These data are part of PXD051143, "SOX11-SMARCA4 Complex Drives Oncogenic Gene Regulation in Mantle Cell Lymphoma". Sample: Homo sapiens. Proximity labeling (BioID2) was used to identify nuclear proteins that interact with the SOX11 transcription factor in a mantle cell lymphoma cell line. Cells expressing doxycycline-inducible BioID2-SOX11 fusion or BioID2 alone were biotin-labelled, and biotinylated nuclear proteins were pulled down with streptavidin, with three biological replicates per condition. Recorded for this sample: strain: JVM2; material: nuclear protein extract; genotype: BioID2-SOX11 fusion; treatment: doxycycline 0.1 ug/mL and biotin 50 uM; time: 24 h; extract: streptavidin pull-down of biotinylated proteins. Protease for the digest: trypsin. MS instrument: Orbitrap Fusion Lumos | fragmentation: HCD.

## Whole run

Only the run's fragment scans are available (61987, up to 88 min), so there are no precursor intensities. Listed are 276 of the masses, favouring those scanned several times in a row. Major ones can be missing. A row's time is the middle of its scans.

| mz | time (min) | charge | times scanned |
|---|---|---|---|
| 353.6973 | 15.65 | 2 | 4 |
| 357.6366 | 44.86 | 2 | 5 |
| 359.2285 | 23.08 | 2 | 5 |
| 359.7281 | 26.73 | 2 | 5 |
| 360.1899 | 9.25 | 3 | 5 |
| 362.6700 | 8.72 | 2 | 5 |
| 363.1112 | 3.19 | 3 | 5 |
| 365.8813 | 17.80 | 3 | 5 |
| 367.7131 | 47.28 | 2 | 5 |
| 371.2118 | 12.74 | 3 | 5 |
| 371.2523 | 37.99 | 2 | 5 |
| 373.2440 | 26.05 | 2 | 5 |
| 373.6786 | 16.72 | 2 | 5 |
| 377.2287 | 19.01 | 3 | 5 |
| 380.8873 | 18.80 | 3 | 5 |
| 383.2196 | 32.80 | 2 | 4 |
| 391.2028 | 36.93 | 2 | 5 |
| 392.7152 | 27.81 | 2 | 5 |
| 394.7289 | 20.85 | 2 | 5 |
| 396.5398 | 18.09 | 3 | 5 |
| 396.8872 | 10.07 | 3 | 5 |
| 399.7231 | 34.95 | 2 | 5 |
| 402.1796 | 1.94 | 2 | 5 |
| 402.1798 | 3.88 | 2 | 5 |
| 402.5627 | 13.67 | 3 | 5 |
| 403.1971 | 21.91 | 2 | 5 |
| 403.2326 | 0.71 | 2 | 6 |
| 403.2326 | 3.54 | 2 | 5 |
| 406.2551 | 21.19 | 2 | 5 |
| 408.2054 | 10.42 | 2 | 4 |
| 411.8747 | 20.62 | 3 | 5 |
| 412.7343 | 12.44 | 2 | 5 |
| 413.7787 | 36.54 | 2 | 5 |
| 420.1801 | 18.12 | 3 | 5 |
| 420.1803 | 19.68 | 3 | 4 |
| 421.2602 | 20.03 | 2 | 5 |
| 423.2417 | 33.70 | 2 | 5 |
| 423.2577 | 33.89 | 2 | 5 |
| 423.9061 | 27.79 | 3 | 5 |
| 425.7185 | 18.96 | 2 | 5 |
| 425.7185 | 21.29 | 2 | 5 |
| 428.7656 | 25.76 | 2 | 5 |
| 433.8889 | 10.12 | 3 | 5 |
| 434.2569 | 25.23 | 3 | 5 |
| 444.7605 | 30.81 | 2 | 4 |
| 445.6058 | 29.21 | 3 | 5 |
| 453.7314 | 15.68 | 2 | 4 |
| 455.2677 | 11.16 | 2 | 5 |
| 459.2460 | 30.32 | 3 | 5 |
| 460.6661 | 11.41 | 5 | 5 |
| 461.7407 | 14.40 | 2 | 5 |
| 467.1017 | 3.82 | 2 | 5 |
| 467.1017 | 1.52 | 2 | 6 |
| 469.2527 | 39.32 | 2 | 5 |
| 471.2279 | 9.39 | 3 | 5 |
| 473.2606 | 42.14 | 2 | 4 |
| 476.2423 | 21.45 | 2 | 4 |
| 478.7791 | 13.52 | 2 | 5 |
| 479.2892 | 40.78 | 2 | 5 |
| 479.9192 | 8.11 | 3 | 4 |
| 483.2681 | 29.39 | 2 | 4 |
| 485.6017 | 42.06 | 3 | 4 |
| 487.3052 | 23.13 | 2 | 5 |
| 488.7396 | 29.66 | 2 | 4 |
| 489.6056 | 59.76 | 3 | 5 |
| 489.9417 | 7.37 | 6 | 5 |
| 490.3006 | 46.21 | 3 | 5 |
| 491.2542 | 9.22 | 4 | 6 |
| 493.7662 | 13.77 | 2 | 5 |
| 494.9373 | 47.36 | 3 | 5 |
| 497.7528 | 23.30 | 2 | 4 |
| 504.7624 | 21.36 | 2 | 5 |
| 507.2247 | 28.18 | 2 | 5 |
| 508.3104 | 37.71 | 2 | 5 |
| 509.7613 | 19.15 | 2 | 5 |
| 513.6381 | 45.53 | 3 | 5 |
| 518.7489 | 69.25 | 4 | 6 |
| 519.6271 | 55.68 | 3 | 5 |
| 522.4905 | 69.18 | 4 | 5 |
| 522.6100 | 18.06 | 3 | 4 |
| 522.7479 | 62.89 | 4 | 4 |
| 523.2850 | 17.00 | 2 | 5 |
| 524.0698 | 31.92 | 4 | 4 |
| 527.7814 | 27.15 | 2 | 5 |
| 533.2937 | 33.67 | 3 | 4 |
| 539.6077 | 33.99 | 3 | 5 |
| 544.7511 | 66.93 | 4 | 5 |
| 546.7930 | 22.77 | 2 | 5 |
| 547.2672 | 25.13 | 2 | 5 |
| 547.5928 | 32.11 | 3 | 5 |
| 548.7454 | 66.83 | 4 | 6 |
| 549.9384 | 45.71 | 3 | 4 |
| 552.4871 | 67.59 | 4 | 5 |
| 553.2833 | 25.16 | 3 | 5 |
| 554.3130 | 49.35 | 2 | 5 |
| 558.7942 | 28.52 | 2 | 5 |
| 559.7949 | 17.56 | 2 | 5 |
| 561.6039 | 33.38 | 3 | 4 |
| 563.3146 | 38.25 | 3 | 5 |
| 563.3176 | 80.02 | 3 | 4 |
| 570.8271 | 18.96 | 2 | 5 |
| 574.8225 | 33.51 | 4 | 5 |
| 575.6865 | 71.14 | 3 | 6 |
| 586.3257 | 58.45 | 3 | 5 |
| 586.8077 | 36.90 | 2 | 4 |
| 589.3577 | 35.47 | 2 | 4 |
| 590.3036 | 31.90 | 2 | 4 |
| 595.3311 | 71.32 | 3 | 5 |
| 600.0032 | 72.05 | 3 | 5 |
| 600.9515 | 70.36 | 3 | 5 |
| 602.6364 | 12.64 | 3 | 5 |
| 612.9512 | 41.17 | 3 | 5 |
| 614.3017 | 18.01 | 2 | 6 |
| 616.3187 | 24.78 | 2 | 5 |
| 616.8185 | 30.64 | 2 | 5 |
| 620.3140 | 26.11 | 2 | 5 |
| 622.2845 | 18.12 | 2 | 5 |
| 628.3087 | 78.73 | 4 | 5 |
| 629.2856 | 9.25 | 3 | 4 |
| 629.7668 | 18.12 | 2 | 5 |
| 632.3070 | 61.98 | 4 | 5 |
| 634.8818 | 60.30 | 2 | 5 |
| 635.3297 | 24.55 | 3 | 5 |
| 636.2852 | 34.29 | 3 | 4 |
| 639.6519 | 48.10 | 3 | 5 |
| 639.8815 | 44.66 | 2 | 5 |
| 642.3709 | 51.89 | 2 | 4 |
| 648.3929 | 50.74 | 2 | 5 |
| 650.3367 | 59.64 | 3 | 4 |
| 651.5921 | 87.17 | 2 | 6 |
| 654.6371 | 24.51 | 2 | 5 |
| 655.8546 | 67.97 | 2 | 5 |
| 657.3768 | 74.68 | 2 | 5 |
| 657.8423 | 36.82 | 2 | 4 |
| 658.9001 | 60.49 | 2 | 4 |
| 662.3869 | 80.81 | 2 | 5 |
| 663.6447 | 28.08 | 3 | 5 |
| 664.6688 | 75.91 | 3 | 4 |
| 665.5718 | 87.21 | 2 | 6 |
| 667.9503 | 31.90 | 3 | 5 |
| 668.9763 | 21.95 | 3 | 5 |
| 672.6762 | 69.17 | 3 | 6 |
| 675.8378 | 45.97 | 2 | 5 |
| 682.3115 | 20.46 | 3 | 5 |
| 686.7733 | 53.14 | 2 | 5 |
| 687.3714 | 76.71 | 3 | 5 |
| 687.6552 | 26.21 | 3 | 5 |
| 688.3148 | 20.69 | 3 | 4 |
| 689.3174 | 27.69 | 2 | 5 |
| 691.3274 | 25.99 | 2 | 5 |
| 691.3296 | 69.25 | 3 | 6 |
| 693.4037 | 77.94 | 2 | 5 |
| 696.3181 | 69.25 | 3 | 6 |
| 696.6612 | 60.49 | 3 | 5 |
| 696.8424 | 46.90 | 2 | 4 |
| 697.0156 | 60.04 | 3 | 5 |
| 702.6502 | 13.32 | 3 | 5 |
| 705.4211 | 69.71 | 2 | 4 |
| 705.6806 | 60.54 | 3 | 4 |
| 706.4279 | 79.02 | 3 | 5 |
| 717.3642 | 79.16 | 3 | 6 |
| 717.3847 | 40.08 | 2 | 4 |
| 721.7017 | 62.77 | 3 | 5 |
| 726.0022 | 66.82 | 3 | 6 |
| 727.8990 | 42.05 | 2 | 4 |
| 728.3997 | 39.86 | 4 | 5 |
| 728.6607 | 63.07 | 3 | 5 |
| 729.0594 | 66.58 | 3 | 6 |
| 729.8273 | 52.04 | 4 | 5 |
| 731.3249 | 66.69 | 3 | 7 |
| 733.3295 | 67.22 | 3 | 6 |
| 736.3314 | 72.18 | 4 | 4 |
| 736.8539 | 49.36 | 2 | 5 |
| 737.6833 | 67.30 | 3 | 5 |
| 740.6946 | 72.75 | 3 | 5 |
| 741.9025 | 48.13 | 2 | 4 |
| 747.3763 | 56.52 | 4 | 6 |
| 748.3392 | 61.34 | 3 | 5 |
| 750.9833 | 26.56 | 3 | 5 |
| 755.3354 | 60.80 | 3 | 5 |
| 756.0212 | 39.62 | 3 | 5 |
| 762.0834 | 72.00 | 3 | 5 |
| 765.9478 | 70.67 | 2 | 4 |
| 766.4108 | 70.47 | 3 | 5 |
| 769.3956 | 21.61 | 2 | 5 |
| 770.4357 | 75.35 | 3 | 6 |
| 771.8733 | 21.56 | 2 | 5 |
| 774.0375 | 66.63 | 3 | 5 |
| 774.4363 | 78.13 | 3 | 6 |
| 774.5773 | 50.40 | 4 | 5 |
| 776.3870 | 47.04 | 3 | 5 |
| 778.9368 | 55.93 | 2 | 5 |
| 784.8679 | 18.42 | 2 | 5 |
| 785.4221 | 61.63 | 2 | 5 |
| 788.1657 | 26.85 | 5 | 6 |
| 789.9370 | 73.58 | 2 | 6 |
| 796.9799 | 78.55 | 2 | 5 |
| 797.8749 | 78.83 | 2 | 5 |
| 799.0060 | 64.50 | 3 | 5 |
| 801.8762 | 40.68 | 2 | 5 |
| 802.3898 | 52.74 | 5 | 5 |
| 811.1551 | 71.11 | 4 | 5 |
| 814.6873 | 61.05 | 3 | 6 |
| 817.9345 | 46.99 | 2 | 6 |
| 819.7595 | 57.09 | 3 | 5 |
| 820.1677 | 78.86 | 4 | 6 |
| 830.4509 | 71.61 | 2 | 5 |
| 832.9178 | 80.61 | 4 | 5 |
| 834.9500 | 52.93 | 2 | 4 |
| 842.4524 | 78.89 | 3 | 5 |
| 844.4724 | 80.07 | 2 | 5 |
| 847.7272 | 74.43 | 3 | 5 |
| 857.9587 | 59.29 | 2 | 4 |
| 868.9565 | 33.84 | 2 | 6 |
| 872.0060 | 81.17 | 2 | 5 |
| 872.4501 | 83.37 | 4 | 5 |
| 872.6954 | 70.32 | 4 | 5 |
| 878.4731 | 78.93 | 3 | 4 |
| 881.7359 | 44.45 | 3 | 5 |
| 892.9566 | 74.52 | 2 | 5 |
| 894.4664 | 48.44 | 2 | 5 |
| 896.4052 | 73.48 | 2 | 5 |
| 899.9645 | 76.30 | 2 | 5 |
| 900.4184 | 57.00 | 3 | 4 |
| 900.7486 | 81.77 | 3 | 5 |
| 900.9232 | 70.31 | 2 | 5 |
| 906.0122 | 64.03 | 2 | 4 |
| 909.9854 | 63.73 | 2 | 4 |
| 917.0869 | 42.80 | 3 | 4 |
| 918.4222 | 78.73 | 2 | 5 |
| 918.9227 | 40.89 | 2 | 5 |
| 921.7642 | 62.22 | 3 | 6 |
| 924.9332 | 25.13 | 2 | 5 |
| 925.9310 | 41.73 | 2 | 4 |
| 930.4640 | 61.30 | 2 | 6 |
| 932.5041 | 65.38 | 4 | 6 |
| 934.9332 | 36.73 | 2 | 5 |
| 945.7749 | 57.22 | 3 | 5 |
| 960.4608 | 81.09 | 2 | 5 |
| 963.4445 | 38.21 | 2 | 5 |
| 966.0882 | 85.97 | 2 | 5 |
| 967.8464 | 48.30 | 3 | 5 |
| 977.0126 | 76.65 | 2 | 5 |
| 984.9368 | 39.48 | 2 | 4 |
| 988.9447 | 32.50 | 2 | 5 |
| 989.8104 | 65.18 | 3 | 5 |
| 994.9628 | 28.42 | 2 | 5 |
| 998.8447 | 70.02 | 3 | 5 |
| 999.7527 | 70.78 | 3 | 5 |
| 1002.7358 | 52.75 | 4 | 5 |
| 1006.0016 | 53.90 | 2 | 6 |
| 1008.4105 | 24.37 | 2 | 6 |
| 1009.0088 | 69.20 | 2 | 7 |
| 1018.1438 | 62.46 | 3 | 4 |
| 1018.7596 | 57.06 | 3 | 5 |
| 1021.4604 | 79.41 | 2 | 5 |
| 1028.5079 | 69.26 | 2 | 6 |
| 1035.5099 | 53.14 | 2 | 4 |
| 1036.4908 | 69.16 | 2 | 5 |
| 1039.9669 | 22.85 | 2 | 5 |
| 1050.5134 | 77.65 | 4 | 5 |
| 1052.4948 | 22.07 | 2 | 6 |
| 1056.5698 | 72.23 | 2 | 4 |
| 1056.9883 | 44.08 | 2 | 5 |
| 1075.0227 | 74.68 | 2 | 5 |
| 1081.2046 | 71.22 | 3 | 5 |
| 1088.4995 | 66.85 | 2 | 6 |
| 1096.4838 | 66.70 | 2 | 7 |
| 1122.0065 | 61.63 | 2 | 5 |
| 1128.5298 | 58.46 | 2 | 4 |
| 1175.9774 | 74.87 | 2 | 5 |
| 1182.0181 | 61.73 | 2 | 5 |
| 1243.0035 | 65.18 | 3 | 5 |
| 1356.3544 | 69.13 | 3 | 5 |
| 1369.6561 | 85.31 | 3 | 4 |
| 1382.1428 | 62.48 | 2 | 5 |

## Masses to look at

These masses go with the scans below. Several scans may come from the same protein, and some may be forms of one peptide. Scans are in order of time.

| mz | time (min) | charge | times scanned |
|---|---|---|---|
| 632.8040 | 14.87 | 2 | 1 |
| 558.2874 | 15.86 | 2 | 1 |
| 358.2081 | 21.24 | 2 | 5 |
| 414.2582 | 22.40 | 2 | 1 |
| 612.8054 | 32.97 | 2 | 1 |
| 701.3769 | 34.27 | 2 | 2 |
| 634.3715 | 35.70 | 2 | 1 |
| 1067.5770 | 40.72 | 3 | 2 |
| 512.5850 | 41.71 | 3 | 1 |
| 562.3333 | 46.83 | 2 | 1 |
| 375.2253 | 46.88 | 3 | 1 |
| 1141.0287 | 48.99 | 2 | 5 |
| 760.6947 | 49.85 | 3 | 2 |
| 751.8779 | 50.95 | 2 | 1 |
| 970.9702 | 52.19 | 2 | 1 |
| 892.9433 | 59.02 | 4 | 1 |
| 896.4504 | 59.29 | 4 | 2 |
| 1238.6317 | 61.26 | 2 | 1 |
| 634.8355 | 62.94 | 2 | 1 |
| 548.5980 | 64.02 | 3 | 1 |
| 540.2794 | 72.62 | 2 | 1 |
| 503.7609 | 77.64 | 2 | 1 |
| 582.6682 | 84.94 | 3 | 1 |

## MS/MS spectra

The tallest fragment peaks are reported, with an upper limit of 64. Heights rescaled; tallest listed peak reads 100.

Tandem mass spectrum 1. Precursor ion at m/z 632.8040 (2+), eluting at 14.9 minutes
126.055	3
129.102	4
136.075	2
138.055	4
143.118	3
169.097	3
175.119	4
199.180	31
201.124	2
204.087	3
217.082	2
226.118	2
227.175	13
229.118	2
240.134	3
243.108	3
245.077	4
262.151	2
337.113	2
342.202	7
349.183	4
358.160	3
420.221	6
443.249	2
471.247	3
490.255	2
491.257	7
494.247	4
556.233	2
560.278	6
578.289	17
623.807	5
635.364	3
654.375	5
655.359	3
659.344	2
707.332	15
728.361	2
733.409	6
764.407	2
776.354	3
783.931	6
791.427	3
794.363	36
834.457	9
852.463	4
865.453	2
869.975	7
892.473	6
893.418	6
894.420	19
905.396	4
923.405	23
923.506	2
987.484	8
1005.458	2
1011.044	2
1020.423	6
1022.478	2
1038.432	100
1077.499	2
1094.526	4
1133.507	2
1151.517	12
Fragment annotation:
- y1, 175.119
- a2, 199.180
- internal-LD-CO, 201.124
- internal-ES, 217.082
- b2, 227.175
- internal-LD, 229.118
- internal-DE, 245.077
- y2, 262.151
- b3, 342.202
- y3, 349.183
- internal-LDE, 358.160
- y4, 420.221
- a4, 443.249
- b4, 471.247
- y5, 491.257
- y6-H2O, 560.278
- y6, 578.289
- y7, 707.332
- y8-H2O, 776.354
- y8, 794.363
- y9-H2O, 905.396
- y9, 923.405
- y10-H2O, 1020.423
- y10, 1038.432
- y11-H2O, 1133.507
- y11, 1151.517
Interpretation: LLDESESAASSR, probability 99%
Protein: Mesoderm induction early response protein 1 (MIER1, Q8N108)

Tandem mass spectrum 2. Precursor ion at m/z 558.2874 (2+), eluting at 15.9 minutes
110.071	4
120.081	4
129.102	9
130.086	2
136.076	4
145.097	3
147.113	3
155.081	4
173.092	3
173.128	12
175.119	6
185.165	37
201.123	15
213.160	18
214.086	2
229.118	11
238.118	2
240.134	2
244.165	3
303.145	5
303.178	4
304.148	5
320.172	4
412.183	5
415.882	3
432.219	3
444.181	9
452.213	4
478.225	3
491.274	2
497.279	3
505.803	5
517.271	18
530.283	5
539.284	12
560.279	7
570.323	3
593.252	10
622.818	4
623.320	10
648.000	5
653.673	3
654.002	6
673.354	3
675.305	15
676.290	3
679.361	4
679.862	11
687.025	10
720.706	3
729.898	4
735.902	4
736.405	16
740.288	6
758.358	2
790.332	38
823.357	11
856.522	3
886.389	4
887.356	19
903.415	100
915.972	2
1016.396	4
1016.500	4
Fragment annotation:
- y1, 175.119
- a2, 185.165
- internal-LD-CO, 201.123
- b2, 213.160
- internal-LD, 229.118
- y2, 303.178
- y3, 432.219
- y7 2+, 452.213
- y5, 675.305
- y6, 790.332
- y7-NH3, 886.389
- y7, 903.415
- y8, 1016.500
Interpretation: VILDNEEQR, probability 99%
Protein: E3 ubiquitin-protein ligase TRIM22 (TRIM22, Q8IYM9)

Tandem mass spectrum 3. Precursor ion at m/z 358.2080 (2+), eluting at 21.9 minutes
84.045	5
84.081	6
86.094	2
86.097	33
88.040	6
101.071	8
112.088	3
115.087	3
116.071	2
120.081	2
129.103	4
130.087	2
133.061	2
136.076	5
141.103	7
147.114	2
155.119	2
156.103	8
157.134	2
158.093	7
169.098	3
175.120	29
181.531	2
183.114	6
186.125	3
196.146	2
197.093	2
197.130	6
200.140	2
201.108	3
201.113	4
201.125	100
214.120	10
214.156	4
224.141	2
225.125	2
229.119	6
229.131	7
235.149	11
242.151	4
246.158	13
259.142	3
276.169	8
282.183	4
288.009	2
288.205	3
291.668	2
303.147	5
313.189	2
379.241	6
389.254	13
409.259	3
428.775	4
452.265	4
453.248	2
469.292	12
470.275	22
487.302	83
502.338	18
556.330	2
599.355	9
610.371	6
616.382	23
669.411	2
Fragment annotation: none made
Interpretation: no confident match

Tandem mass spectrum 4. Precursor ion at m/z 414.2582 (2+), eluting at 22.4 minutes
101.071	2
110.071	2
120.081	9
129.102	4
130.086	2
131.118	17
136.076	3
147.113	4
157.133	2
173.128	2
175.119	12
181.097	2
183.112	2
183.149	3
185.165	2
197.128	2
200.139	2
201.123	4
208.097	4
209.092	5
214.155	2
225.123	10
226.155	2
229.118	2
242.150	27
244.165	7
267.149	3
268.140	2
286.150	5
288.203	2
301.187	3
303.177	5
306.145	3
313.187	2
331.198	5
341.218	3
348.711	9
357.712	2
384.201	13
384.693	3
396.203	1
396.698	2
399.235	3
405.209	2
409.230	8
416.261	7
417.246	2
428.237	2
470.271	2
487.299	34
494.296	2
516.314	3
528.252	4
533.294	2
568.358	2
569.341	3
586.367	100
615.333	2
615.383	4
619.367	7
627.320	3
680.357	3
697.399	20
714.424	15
Fragment annotation:
- imm. Q, 101.071
- y1, 175.119
- a2, 214.155
- b2-NH3, 225.123
- b2, 242.150
- y2-NH3, 286.150
- y2, 303.177
- internal-ALQ, 313.187
- b3, 341.218
- y6 2+, 357.712
- y3-NH3, 399.235
- y3, 416.261
- y4-NH3, 470.271
- y4, 487.299
- y5-NH3, 569.341
- y5, 586.367
- y6-NH3, 697.399
- y6, 714.424
Interpretation: LQVALQR, probability 99%
Protein: E3 ubiquitin-protein ligase TRIM22 (TRIM22, Q8IYM9)

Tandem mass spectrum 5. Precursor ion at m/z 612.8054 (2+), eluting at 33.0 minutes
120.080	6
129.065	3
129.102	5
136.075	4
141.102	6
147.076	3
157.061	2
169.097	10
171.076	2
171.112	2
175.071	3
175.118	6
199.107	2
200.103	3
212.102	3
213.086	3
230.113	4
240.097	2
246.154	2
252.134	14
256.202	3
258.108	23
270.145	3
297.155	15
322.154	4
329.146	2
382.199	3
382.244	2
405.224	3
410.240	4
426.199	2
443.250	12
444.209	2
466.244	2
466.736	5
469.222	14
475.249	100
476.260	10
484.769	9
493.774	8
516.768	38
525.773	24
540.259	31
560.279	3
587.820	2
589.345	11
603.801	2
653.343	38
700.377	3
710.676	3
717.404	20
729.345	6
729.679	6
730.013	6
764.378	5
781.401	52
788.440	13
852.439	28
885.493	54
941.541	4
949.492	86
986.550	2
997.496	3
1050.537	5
Fragment annotation:
- imm. F, 120.080
- internal-PA-CO, 141.102
- a2, 147.076
- b2-H2O, 157.061
- internal-PA, 169.097
- internal-TP-CO, 171.112
- b2, 175.071
- y1, 175.118
- internal-TP, 199.107
- internal-AQ, 200.103
- internal-TPA-H2O, 252.134
- b3-H2O, 258.108
- internal-TPA, 270.145
- internal-PAQ, 297.155
- y2, 322.154
- y3-CH4SO, 405.224
- internal-PAQL, 410.240
- b5-H2O, 426.199
- y8-CH4SO 2+, 443.250
- b5, 444.209
- y8-NH3 2+, 466.736
- y3, 469.222
- y8 2+, 475.249
- y4-CH4SO, 476.260
- y9-CH4SO 2+, 493.774
- y9-H2O 2+, 516.768
- y9 2+, 525.773
- y4, 540.259
- y10-H2O 2+, 560.279
- y5-CH4SO, 589.345
- parent-H2O 2+, 603.801
- y5, 653.343
- y6-CH4SO, 717.404
- y6-NH3, 764.378
- y6, 781.401
- y7-CH4SO, 788.440
- y7, 852.439
- y8-CH4SO, 885.493
- y8, 949.492
- y9, 1050.537
Interpretation: SSTPAQLAFM[Oxidation]R, probability 99%
Protein: Host cell factor 1 (HCFC1, P51610)

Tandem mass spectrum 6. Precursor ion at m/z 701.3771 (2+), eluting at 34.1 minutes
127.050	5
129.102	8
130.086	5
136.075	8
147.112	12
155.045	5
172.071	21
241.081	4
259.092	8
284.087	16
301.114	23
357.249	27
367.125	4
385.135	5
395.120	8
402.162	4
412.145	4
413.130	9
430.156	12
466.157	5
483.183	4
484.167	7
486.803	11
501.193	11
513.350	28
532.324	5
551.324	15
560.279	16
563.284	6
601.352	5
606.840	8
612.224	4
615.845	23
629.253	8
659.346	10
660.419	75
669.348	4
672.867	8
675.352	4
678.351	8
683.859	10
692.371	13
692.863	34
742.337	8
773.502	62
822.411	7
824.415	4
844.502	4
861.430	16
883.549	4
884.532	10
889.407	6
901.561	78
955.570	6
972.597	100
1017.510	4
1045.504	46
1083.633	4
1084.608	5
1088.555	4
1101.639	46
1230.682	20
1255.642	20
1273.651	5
Fragment annotation:
- y1-H2O, 129.102
- y1-NH3, 130.086
- y1, 147.112
- b2-NH3, 155.045
- b2, 172.071
- internal-EE-H2O, 241.081
- internal-EE, 259.092
- b3-NH3, 284.087
- b3, 301.114
- y3, 357.249
- a4, 402.162
- b4-H2O, 412.145
- b4-NH3, 413.130
- b4, 430.156
- b5-H2O, 483.183
- b5-NH3, 484.167
- y8 2+, 486.803
- b5, 501.193
- y4, 513.350
- y9 2+, 551.324
- y10-H2O 2+, 606.840
- b6-NH3, 612.224
- y10 2+, 615.845
- b6, 629.253
- y5, 660.419
- y11 2+, 672.867
- parent-H2O 2+, 692.371
- parent-NH3 2+, 692.863
- b7, 742.337
- y6, 773.502
- y7-NH3, 884.532
- b8, 889.407
- y7, 901.561
- y8-NH3, 955.570
- y8, 972.597
- a9, 1017.510
- b9, 1045.504
- y9-H2O, 1083.633
- y9-NH3, 1084.608
- y9, 1101.639
- y10, 1230.682
- b11, 1255.642
Interpretation: GNEEAQIFRPLK, probability 99%
Protein: 116 kDa U5 small nuclear ribonucleoprotein component (EFTUD2, Q15029)

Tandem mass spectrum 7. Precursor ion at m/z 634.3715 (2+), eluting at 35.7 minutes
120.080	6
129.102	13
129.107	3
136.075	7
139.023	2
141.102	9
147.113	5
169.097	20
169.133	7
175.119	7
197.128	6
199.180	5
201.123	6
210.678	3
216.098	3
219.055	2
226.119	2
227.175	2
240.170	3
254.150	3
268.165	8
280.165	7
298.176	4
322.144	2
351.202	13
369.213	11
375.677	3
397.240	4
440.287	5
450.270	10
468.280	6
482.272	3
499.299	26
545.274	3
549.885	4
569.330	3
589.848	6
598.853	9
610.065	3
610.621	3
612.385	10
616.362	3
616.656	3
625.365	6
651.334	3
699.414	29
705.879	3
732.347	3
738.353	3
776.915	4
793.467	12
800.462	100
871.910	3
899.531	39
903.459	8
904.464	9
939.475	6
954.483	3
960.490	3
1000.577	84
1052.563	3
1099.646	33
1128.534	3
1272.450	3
Fragment annotation:
- a2, 141.102
- b2, 169.097
- internal-PV-CO, 169.133
- y1, 175.119
- internal-PV, 197.128
- internal-VT, 201.123
- internal-PAG, 226.119
- a3, 240.170
- b3, 268.165
- internal-PVT-H2O, 280.165
- internal-PVT, 298.176
- b4-H2O, 351.202
- b4, 369.213
- a5, 440.287
- y9 2+, 450.270
- b5, 468.280
- y5-NH3, 482.272
- y5, 499.299
- b6, 569.330
- y12-H2O 2+, 589.848
- y12 2+, 598.853
- y6, 612.385
- parent-H2O 2+, 625.365
- y7, 699.414
- y8, 800.462
- y9, 899.531
- y10, 1000.577
- y11, 1099.646
Interpretation: APVTVTSLPAGVR, probability 99%
Protein: Host cell factor 1 (HCFC1, P51610)

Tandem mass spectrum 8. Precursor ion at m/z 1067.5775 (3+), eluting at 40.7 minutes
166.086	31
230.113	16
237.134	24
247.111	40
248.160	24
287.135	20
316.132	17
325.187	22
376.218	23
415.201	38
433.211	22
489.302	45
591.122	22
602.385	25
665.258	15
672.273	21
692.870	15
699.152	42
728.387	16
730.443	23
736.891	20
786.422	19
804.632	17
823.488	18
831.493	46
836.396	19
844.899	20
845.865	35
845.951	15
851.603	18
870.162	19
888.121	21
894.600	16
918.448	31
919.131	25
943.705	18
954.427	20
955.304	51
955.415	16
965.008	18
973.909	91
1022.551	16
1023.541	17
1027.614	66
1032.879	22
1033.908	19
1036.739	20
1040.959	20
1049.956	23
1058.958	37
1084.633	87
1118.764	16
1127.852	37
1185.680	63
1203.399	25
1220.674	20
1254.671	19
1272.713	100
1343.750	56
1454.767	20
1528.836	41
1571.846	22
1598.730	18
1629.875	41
Fragment annotation:
- internal-QT, 230.113
- b2, 247.111
- y2, 248.160
- internal-TGQ, 287.135
- b3-H2O, 316.132
- internal-PVQ, 325.187
- y3, 376.218
- b4-H2O, 415.201
- b4, 433.211
- y4, 489.302
- y5, 602.385
- y6, 730.443
- b14 2+, 736.891
- b15 2+, 786.422
- y7, 831.493
- b19 2+, 965.008
- y9, 1027.614
- y10, 1084.633
- y11, 1185.680
- y24 2+, 1220.674
- y12, 1272.713
- y13, 1343.750
- b14-H2O, 1454.767
- y15, 1528.836
- b15, 1571.846
- y16, 1629.875
Interpretation: VM[Oxidation]SVVQTKPVQTSAVTGQASTGPVTQIIQTK, probability 99%
Protein: Host cell factor 1 (HCFC1, P51610)

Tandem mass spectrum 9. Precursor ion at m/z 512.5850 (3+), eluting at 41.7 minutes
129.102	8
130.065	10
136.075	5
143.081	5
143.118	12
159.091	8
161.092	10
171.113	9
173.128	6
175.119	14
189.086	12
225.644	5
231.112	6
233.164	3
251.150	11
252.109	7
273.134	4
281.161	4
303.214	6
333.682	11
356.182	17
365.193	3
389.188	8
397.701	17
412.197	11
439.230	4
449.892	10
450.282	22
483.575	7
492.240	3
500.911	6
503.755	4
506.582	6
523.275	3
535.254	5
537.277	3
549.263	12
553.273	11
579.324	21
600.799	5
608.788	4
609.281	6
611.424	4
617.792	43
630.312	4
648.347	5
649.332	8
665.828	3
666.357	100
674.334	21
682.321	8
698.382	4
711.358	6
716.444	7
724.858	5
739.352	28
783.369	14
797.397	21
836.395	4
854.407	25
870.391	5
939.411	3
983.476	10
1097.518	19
Fragment annotation:
- imm. W, 159.091
- a2, 161.092
- y1, 175.119
- b2, 189.086
- y3 2+, 225.644
- internal-LH, 251.150
- internal-HN, 252.109
- y4-H2O 2+, 281.161
- y2, 303.214
- y5 2+, 333.682
- internal-LHN, 365.193
- y9 3+, 412.197
- b4, 439.230
- y10 3+, 449.892
- y3, 450.282
- y11 3+, 483.575
- y7 2+, 492.240
- parent-H2O 3+, 506.582
- y8 2+, 549.263
- b5, 553.273
- y4, 579.324
- y9-H2O 2+, 608.788
- y9-NH3 2+, 609.281
- y9 2+, 617.792
- y5-H2O, 648.347
- y5-NH3, 649.332
- y5, 666.357
- y10 2+, 674.334
- a6, 711.358
- y11 2+, 724.858
- b6, 739.352
- y6, 797.397
- b7, 870.391
- b8-H2O, 939.411
- y7, 983.476
- y8, 1097.518
Interpretation: STLHNWMSEFKR, probability 99%
Protein: SWI/SNF-related matrix-associated actin-dependent regulator of chromatin subfamily A member 5 (SMARCA5, O60264)

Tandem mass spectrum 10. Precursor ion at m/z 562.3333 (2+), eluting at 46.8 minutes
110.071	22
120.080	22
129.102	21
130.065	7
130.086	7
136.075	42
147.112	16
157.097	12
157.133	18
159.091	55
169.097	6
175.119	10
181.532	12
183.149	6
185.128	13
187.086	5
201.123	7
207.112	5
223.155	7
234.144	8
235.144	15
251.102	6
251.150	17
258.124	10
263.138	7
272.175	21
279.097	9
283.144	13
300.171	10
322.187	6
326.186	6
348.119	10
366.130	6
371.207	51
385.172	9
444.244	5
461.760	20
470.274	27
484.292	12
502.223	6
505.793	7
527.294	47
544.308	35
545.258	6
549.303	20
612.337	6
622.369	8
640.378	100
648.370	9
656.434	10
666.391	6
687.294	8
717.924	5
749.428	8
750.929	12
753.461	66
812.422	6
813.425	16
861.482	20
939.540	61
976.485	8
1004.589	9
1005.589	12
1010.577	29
Fragment annotation:
- imm. H, 110.071
- y1-H2O, 129.102
- y1-NH3, 130.086
- y1, 147.112
- internal-GV, 157.097
- a2, 157.133
- imm. W, 159.091
- b2, 185.128
- y2, 234.144
- internal-AW, 258.124
- internal-WI-CO, 272.175
- internal-WI, 300.171
- b3, 371.207
- y8-NH3 2+, 461.760
- y4, 470.274
- b4, 484.292
- y9 2+, 505.793
- y5, 527.294
- y6-H2O, 622.369
- y6, 640.378
- b7, 753.461
- y8, 939.540
- y9, 1010.577
Interpretation: IAWILGVHSK, probability 99%
Protein: E3 ubiquitin-protein ligase TRIM22 (TRIM22, Q8IYM9)

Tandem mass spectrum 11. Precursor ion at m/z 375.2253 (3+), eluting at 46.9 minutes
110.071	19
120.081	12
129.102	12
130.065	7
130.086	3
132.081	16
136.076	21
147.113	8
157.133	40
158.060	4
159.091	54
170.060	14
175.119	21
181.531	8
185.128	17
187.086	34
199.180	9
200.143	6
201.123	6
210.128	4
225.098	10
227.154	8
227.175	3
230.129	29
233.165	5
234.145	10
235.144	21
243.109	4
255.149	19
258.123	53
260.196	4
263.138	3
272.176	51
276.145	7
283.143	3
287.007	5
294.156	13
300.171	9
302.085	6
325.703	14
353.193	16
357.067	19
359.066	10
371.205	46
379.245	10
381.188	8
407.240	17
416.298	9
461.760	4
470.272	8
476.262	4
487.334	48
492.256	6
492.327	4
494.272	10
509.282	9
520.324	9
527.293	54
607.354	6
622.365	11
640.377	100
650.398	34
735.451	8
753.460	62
Same neutral mass as scan 10, in a different charge state and at about the same time. Recurring here: scan 10's b2, b3, b7, y1, y2, y4, y5 and y6.
Fragment annotation:
- imm. H, 110.071
- y1-H2O, 129.102
- y1-NH3, 130.086
- y1, 147.113
- a2, 157.133
- imm. W, 159.091
- b2, 185.128
- internal-IL-CO, 199.180
- internal-HS, 225.098
- internal-IL, 227.175
- internal-AW-CO, 230.129
- y2, 234.145
- internal-AW, 258.123
- internal-WI-CO, 272.176
- internal-GVH, 294.156
- internal-WI, 300.171
- b3-H2O, 353.193
- b3, 371.205
- internal-GVHS, 381.188
- internal-LGVH, 407.240
- y8-NH3 2+, 461.760
- y4, 470.272
- y5-H2O, 509.282
- y5, 527.293
- y6-H2O, 622.365
- y6, 640.377
- b7-H2O, 735.451
- b7, 753.460
Interpretation: IAWILGVHSK, probability 99%
Protein: E3 ubiquitin-protein ligase TRIM22 (TRIM22, Q8IYM9)

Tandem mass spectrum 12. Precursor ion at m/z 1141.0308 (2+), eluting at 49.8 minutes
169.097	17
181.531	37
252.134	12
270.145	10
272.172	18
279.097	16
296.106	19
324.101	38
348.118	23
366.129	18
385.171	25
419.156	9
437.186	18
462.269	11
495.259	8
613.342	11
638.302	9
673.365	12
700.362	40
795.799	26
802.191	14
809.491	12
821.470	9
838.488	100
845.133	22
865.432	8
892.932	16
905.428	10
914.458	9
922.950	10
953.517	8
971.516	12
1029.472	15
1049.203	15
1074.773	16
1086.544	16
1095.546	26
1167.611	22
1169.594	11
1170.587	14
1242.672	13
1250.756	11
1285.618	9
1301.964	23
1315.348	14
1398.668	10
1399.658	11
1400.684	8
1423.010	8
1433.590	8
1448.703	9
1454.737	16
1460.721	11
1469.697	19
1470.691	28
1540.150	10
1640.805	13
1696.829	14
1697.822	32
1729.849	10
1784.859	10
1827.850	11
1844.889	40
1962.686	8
Fragment annotation:
- y2, 272.172
- a2, 296.106
- b2, 324.101
- b3, 437.186
- y5, 613.342
- y7-NH3, 821.470
- y7, 838.488
- y17 2+, 922.950
- y8, 953.517
- y10, 1169.594
- y12, 1399.658
- y13, 1470.691
- y15, 1640.805
- y16, 1697.822
- y17-NH3, 1827.850
- y17, 1844.889
Interpretation: C[Carbamidomethyl]YLFGGLAN[Deamidated]DSEDPKNNIPR, probability 50%
Protein: Host cell factor 1 (HCFC1, P51610), if the peptide is right

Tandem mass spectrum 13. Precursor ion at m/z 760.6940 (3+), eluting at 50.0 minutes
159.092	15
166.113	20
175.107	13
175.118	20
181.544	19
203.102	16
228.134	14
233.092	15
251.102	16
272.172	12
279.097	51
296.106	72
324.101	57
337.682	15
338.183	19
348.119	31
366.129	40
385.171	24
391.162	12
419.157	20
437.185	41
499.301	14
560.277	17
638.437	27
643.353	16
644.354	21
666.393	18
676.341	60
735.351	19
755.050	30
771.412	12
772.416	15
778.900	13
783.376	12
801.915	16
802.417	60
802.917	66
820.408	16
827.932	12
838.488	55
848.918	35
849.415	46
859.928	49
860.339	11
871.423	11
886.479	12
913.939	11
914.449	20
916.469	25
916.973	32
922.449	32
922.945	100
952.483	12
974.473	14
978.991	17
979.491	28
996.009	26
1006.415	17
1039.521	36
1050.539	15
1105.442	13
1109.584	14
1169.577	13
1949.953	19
Fragment annotation:
- y1, 175.118
- internal-GGL, 228.134
- y2, 272.172
- a2, 296.106
- b2, 324.101
- b3, 437.185
- y4, 499.301
- y13 2+, 735.351
- y14-NH3 2+, 783.376
- y15 2+, 820.408
- y7, 838.488
- y16 2+, 848.918
- y16 2+ 13C, 849.415
- y17-NH3 2+, 913.939
- y17-NH3 2+ 13C, 914.449
- y17 2+, 922.449
- y18 2+, 978.991
- y18 2+ 13C, 979.491
Interpretation: C[Carbamidomethyl]YLFGGLANDSEDPKNNIPR, probability 99%
Protein: Host cell factor 1 (HCFC1, P51610)

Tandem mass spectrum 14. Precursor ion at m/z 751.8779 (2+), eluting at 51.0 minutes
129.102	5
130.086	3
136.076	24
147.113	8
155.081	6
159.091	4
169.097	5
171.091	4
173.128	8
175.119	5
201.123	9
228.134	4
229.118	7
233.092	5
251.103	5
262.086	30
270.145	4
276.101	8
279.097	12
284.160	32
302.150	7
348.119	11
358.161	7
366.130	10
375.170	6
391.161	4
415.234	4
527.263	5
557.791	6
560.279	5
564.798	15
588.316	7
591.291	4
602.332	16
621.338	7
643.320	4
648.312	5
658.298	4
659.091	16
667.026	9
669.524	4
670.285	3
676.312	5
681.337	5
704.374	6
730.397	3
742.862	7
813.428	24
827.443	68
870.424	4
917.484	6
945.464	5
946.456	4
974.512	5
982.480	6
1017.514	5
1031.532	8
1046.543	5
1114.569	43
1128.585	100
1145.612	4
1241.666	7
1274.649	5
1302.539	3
Fragment annotation:
- y1-H2O, 129.102
- y1-NH3, 130.086
- y1, 147.113
- internal-PG, 155.081
- internal-AP, 169.097
- b2, 262.086
- internal-PGF, 302.150
- b3, 375.170
- internal-LPGF, 415.234
- internal-PGFPGA, 527.263
- y11 2+, 564.798
- y5, 602.332
- y12 2+, 621.338
- a6, 648.312
- b6-H2O, 658.298
- b6, 676.312
- y7, 730.397
- y8, 827.443
- y9, 974.512
- y10, 1031.532
- y11, 1128.585
- y12, 1241.666
Interpretation: TC[Carbamidomethyl]LPGFPGAPC[Propionamide]AIK, probability 70%
Protein: Host cell factor 1 (HCFC1, P51610), if the peptide is right

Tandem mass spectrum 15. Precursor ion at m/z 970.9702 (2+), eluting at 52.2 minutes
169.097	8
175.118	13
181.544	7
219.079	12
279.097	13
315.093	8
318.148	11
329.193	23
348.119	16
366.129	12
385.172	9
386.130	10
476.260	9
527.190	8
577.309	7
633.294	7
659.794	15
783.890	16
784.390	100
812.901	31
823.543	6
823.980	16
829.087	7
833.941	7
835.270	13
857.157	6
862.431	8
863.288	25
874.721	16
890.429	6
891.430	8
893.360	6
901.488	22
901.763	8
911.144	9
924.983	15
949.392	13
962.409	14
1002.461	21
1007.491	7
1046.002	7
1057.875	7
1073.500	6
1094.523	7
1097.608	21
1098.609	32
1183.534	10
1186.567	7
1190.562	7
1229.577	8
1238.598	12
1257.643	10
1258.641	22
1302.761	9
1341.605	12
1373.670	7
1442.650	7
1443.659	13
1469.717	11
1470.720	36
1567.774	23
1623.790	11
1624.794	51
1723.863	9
Fragment annotation:
- y1, 175.118
- b2, 219.079
- b3, 318.148
- y3, 329.193
- y4, 476.260
- y5, 577.309
- y15 2+, 783.890
- y9, 901.488
- y11, 1097.608
- y12, 1257.643
- y14, 1469.717
- y16, 1623.790
Interpretation: M[Oxidation]AVGPPDC[Carbamidomethyl]PVGGPLTFPGR, probability 99%
Protein: INO80 complex subunit E (INO80E, Q8NBZ0)

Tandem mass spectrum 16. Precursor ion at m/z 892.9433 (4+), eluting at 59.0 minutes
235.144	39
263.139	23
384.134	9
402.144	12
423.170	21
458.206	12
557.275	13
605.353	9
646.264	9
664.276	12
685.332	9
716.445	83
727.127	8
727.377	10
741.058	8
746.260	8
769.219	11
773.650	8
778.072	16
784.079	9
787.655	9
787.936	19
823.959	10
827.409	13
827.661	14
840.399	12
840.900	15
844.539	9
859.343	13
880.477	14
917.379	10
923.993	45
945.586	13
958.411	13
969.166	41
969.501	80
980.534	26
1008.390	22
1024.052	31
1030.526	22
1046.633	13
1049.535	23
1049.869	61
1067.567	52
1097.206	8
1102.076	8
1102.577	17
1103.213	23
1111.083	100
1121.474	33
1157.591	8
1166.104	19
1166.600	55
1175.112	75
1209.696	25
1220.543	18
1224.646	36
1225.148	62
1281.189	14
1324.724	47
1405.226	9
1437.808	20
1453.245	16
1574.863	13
Fragment annotation:
- a2, 235.144
- b2, 263.139
- internal-C[Carbamidomethyl]GPS, 402.144
- b3, 423.170
- internal-PSC[Carbamidomethyl]L, 458.206
- internal-PSC[Carbamidomethyl]LV, 557.275
- y10 2+, 605.353
- b6-H2O, 646.264
- b6, 664.276
- internal-PSC[Carbamidomethyl]LVQ, 685.332
- y6, 716.445
- y20 3+, 741.058
- y13 2+, 787.936
- y30 4+, 827.409
- y30 4+ 13C, 827.661
- y7, 844.539
- y15 2+, 880.477
- y16 2+, 923.993
- y8, 945.586
- y26 3+, 969.166
- y26 3+ 13C, 969.501
- y17 2+, 980.534
- b9, 1008.390
- y18 2+, 1024.052
- y28 3+, 1030.526
- y9, 1046.633
- y29 3+, 1049.535
- y29 3+ 13C, 1049.869
- y19 2+, 1067.567
- y20-H2O 2+, 1102.076
- y20-NH3 2+, 1102.577
- y20 2+, 1111.083
- b10, 1121.474
- y21-H2O 2+, 1166.104
- y21-NH3 2+, 1166.600
- y21 2+, 1175.112
- y10, 1209.696
- b11, 1220.543
- y22 2+, 1224.646
- y22 2+ 13C, 1225.148
- y23 2+, 1281.189
- y11, 1324.724
- y12, 1437.808
- y26 2+, 1453.245
- y13, 1574.863
Interpretation: VYC[Carbamidomethyl]GPSPSC[Carbamidomethyl]LVQSSSLSNAHIDYTTKPAIIFR, probability 99%
Protein: Host cell factor 1 (HCFC1, P51610)

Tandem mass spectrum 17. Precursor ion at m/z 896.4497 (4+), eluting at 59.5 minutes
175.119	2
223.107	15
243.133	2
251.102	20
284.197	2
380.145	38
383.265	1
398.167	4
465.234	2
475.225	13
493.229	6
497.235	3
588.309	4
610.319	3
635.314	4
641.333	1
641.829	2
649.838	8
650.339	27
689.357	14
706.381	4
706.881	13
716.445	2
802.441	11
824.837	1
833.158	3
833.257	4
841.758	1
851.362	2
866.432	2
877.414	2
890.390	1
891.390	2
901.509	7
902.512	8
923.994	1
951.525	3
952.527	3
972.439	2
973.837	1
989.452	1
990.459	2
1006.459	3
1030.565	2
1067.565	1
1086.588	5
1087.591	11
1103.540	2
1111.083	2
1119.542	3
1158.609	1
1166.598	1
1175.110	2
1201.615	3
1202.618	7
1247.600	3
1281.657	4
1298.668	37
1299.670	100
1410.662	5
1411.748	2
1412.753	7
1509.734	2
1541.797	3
Fragment annotation:
- y1, 175.119
- y6, 716.445
- y16 2+, 923.994
- y26 3+, 973.837
- y19 2+, 1067.565
- y20 2+, 1111.083
- y21-NH3 2+, 1166.598
- y21 2+, 1175.110
Interpretation: VYC[Carbamidomethyl]GPSPSC[Propionamide]LVQSSSLSNAHIDYTTKPAIIFR, probability 35%
Protein: Host cell factor 1 (HCFC1, P51610), if the peptide is right

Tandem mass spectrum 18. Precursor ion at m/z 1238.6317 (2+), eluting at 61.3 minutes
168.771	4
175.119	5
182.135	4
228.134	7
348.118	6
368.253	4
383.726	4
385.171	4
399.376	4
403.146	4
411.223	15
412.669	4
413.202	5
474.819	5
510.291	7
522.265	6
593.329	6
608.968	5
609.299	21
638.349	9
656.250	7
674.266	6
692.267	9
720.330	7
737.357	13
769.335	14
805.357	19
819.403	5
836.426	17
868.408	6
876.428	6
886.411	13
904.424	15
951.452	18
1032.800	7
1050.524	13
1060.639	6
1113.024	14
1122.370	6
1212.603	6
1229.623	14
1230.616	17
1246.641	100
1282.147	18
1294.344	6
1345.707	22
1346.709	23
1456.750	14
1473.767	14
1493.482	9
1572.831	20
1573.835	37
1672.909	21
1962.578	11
Fragment annotation:
- internal-VQ, 228.134
- internal-SGEE, 403.146
- internal-PVVD, 411.223
- internal-PVVDV, 510.291
- y4, 522.265
- y5, 609.299
- internal-PVVDVQ, 638.349
- b7-H2O, 674.266
- b7, 692.267
- y6-NH3, 720.330
- y6, 737.357
- b8, 805.357
- y7-NH3, 819.403
- y7, 836.426
- a9, 876.428
- b9-H2O, 886.411
- b9, 904.424
- y8, 951.452
- y9, 1050.524
- b12-H2O, 1212.603
- parent-H2O 2+, 1229.623
- b12, 1230.616
- y11, 1246.641
- y12, 1345.707
- y12 13C, 1346.709
- y13-NH3, 1456.750
- y13, 1473.767
- y14, 1572.831
- y14 13C, 1573.835
Interpretation: STTSGEELVVQVPVVDVQSNNFK, probability 99%
Protein: Target of EGR1 protein 1 (TOE1, Q96GM8)

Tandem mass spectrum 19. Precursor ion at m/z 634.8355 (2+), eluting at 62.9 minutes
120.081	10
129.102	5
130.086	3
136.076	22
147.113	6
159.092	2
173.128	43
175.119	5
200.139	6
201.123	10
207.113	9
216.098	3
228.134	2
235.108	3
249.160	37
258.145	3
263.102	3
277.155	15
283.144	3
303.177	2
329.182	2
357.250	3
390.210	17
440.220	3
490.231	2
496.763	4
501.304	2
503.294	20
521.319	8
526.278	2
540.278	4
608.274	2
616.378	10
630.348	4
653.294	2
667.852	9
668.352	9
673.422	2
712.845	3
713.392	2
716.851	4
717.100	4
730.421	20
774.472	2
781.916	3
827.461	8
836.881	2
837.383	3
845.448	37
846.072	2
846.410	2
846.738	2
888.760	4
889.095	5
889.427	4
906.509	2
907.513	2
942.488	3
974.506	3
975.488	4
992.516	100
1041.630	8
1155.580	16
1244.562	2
Fragment annotation:
- imm. F, 120.081
- imm. Y, 136.076
- internal-LS-CO, 173.128
- y1, 175.119
- internal-NL-CO, 200.139
- internal-LS, 201.123
- internal-SQ, 216.098
- internal-NL, 228.134
- internal-FD-CO, 235.108
- a2, 249.160
- internal-FD, 263.102
- b2, 277.155
- y2, 303.177
- internal-LSQ, 329.182
- y3, 390.210
- internal-FDNL, 490.231
- y8 2+, 496.763
- y4, 503.294
- y5, 616.378
- b5, 653.294
- y6-NH3, 713.392
- y6, 730.421
- y7, 845.448
- y8-H2O, 974.506
- y8-NH3, 975.488
- y8, 992.516
- y9, 1155.580
Interpretation: LYFDNLLSQR, probability 99%
Protein: Structural maintenance of chromosomes protein 6 (SMC6, Q96SB8)

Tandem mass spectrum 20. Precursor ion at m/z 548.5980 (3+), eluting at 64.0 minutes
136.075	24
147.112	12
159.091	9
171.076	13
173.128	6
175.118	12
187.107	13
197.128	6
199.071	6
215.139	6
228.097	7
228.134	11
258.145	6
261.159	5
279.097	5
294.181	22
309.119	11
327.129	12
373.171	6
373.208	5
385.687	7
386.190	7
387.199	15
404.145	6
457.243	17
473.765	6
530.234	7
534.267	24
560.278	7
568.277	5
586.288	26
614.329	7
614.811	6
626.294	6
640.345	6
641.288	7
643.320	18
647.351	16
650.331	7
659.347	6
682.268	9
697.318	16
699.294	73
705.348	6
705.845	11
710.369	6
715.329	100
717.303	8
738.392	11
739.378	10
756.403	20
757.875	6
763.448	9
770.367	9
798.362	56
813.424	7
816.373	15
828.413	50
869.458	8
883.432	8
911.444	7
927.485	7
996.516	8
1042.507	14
Fragment annotation:
- imm. Y, 136.075
- y1, 147.112
- b2-H2O, 199.071
- internal-AK[Carboxymethyl], 258.145
- y2, 294.181
- b3-H2O, 327.129
- internal-AK[Carboxymethyl]D, 373.171
- y3, 457.243
- y4-H2O, 568.277
- y4, 586.288
- y9 2+, 614.811
- y10 2+, 650.331
- y5-H2O, 697.318
- b6-H2O, 699.294
- y11-H2O 2+, 705.348
- y11-NH3 2+, 705.845
- y5, 715.329
- b6, 717.303
- y12 2+, 757.875
- b7-H2O, 798.362
- b7, 816.373
- y6, 828.413
- b8-H2O, 911.444
- y7, 927.485
- y8, 1042.507
Interpretation: ESQAK[Carboxymethyl]DVIEEYFK, probability 75%
Protein: Small ribosomal subunit protein eS12 (RPS12, P25398), if the peptide is right

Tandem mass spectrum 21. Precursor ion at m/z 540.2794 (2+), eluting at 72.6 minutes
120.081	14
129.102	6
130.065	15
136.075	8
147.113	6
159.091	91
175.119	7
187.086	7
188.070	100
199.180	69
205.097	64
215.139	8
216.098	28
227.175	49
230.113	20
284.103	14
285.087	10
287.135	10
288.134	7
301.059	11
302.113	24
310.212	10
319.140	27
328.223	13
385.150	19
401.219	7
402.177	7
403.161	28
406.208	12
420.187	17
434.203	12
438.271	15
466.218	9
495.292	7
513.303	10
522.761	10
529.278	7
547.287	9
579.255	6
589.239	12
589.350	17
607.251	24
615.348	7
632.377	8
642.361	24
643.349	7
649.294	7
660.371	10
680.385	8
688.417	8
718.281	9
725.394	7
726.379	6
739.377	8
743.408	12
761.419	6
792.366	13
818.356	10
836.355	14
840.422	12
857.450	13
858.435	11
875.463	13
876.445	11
Fragment annotation:
- imm. F, 120.081
- imm. W, 159.091
- y1-H2O, 187.086
- a2, 199.180
- y1, 205.097
- internal-LT, 215.139
- internal-TN, 216.098
- b2, 227.175
- internal-TQ, 230.113
- internal-TQG, 287.135
- y2-NH3, 302.113
- b3-H2O, 310.212
- y2, 319.140
- b3, 328.223
- y3-H2O, 402.177
- y3-NH3, 403.161
- y3, 420.187
- internal-TQGF, 434.203
- b4-H2O, 438.271
- b5-H2O, 495.292
- b5, 513.303
- y5-NH3, 607.251
- a6, 632.377
- b6-H2O, 642.361
- b6-NH3, 643.349
- b6, 660.371
- b7-H2O, 743.408
- b7, 761.419
- y7-NH3, 836.355
- b8-H2O, 857.450
- b8-NH3, 858.435
- b8, 875.463
Interpretation: LLTQGFTNW, probability 99%
Protein: SWI/SNF-related matrix-associated actin-dependent regulator of chromatin subfamily A member 5 (SMARCA5, O60264) (or a close relative)

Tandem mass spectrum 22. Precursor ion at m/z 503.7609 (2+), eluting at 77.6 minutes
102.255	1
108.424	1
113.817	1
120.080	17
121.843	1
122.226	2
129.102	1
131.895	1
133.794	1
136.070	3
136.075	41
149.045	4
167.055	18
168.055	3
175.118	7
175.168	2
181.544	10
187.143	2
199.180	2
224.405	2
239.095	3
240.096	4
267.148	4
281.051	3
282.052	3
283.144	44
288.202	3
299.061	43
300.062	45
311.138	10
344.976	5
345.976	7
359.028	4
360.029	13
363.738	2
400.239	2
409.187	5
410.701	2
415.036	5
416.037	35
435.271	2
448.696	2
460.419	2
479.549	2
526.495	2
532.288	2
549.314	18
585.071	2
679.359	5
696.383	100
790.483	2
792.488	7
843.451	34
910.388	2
Fragment annotation:
- imm. F, 120.080
- imm. Y, 136.075
- y1, 175.118
- a2, 283.144
- y2, 288.202
- b2, 311.138
- internal-FFN, 409.187
- y3, 435.271
- y4-NH3, 532.288
- y4, 549.314
- y5-NH3, 679.359
- y5, 696.383
- y6, 843.451
Interpretation: YFFNFLR, probability 99%
Protein: Rho GTPase-activating protein 11A (ARHGAP11A, Q6P4F7) (or a close relative)

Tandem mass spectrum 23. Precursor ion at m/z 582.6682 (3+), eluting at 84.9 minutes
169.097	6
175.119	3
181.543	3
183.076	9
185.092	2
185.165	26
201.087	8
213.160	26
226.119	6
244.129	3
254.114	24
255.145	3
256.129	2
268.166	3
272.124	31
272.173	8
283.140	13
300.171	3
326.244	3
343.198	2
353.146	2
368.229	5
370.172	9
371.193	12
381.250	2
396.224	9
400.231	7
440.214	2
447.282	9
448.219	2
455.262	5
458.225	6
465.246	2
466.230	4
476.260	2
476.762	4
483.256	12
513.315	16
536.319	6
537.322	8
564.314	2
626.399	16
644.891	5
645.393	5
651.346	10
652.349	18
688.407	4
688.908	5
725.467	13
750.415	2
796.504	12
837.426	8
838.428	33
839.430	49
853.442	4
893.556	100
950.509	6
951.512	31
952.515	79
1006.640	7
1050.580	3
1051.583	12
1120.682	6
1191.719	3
Fragment annotation:
- internal-PA, 169.097
- y1, 175.119
- b2-H2O, 183.076
- internal-SP, 185.092
- b2, 201.087
- internal-QP, 226.119
- a3, 244.129
- b3-H2O, 254.114
- y2-NH3, 255.145
- internal-SPA, 256.129
- internal-PAV, 268.166
- b3, 272.124
- y2, 272.173
- internal-PAN, 283.140
- a4, 343.198
- internal-SPAN, 370.172
- b4, 371.193
- internal-LPAV, 381.250
- internal-PANL, 396.224
- y3, 400.231
- b5-H2O, 440.214
- y8 2+, 447.282
- b5, 458.225
- y4, 513.315
- internal-PANLPA, 564.314
- y5, 626.399
- y12 2+, 644.891
- y12 2+ 13C, 645.393
- y13 2+, 688.407
- y13 2+ 13C, 688.908
- y6, 725.467
- y7, 796.504
- b9, 853.442
- y8, 893.556
- y9, 1006.640
- y10, 1120.682
- y11, 1191.719
Interpretation: [Acetyl]-ASAVSPANLPAVLLQPR, probability 99%
Protein: Host cell factor 1 (HCFC1, P51610)
Another precursor seems to contribute: IVIWDFLTR/2 at m/z 581.83, with b2 213.160, b3 326.244, y4 536.319, y5 651.346, y6 837.426, y7 950.509

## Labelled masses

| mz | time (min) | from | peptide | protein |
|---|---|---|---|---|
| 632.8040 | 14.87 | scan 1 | LLDESESAASSR | MIER1 |
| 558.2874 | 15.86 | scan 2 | VILDNEEQR | TRIM22 |
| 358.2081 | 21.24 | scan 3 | unknown | - |
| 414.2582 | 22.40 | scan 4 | LQVALQR | TRIM22 |
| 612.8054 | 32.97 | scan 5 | SSTPAQLAFM[Oxidation]R | HCFC1 |
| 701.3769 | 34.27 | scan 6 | GNEEAQIFRPLK | EFTUD2 |
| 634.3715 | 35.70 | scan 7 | APVTVTSLPAGVR | HCFC1 |
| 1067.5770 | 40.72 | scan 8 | VM[Oxidation]SVVQTKPVQTSAVTGQASTGPVTQIIQTK | HCFC1 |
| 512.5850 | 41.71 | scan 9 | STLHNWMSEFKR | SMARCA5 |
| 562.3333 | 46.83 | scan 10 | IAWILGVHSK | TRIM22 |
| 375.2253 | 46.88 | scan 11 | IAWILGVHSK | TRIM22 |
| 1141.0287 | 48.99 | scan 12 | C[Carbamidomethyl]YLFGGLAN[Deamidated]DSEDPKNNIPR (only a guess) | HCFC1, if the peptide is right |
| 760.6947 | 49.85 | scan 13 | C[Carbamidomethyl]YLFGGLANDSEDPKNNIPR | HCFC1 |
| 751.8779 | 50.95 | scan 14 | TC[Carbamidomethyl]LPGFPGAPC[Propionamide]AIK (uncertain) | HCFC1, if the peptide is right |
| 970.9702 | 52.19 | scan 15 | M[Oxidation]AVGPPDC[Carbamidomethyl]PVGGPLTFPGR | INO80E |
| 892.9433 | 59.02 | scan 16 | VYC[Carbamidomethyl]GPSPSC[Carbamidomethyl]LVQSSSLSNAHIDYTTKPAIIFR | HCFC1 |
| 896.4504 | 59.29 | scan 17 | VYC[Carbamidomethyl]GPSPSC[Propionamide]LVQSSSLSNAHIDYTTKPAIIFR (only a guess) | HCFC1, if the peptide is right |
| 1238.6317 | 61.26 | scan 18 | STTSGEELVVQVPVVDVQSNNFK | TOE1 |
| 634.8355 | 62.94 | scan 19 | LYFDNLLSQR | SMC6 |
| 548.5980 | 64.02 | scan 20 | ESQAK[Carboxymethyl]DVIEEYFK (uncertain) | RPS12, if the peptide is right |
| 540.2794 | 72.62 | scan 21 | LLTQGFTNW | SMARCA5 (or a close relative) |
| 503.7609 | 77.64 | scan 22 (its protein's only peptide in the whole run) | YFFNFLR | ARHGAP11A (or a close relative) (rests on one peptide) |
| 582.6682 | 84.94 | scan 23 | [Acetyl]-ASAVSPANLPAVLLQPR | HCFC1 |

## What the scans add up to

- Scans 2, 4, 10 and 11: 3 peptides of E3 ubiquitin-protein ligase TRIM22 (TRIM22, Q8IYM9). These scans cover residues 144-150, 192-200 and 365-374 of its 498 residues.
- Scans 5, 7, 8, 13, 16 and 23: 6 peptides of Host cell factor 1 (HCFC1, P51610). These scans cover residues 2-18, 149-168, 512-524, 683-713 and 1940-1982 of its 2035 residues. Scans 12, 14 and 17 may belong here too.
- Scans 9 and 21: 2 peptides of SWI/SNF-related matrix-associated actin-dependent regulator of chromatin subfamily A member 5 (SMARCA5, O60264). These scans cover residues 239-250 and 837-845 of its 1052 residues. 1 of the peptides could also come from a close relative.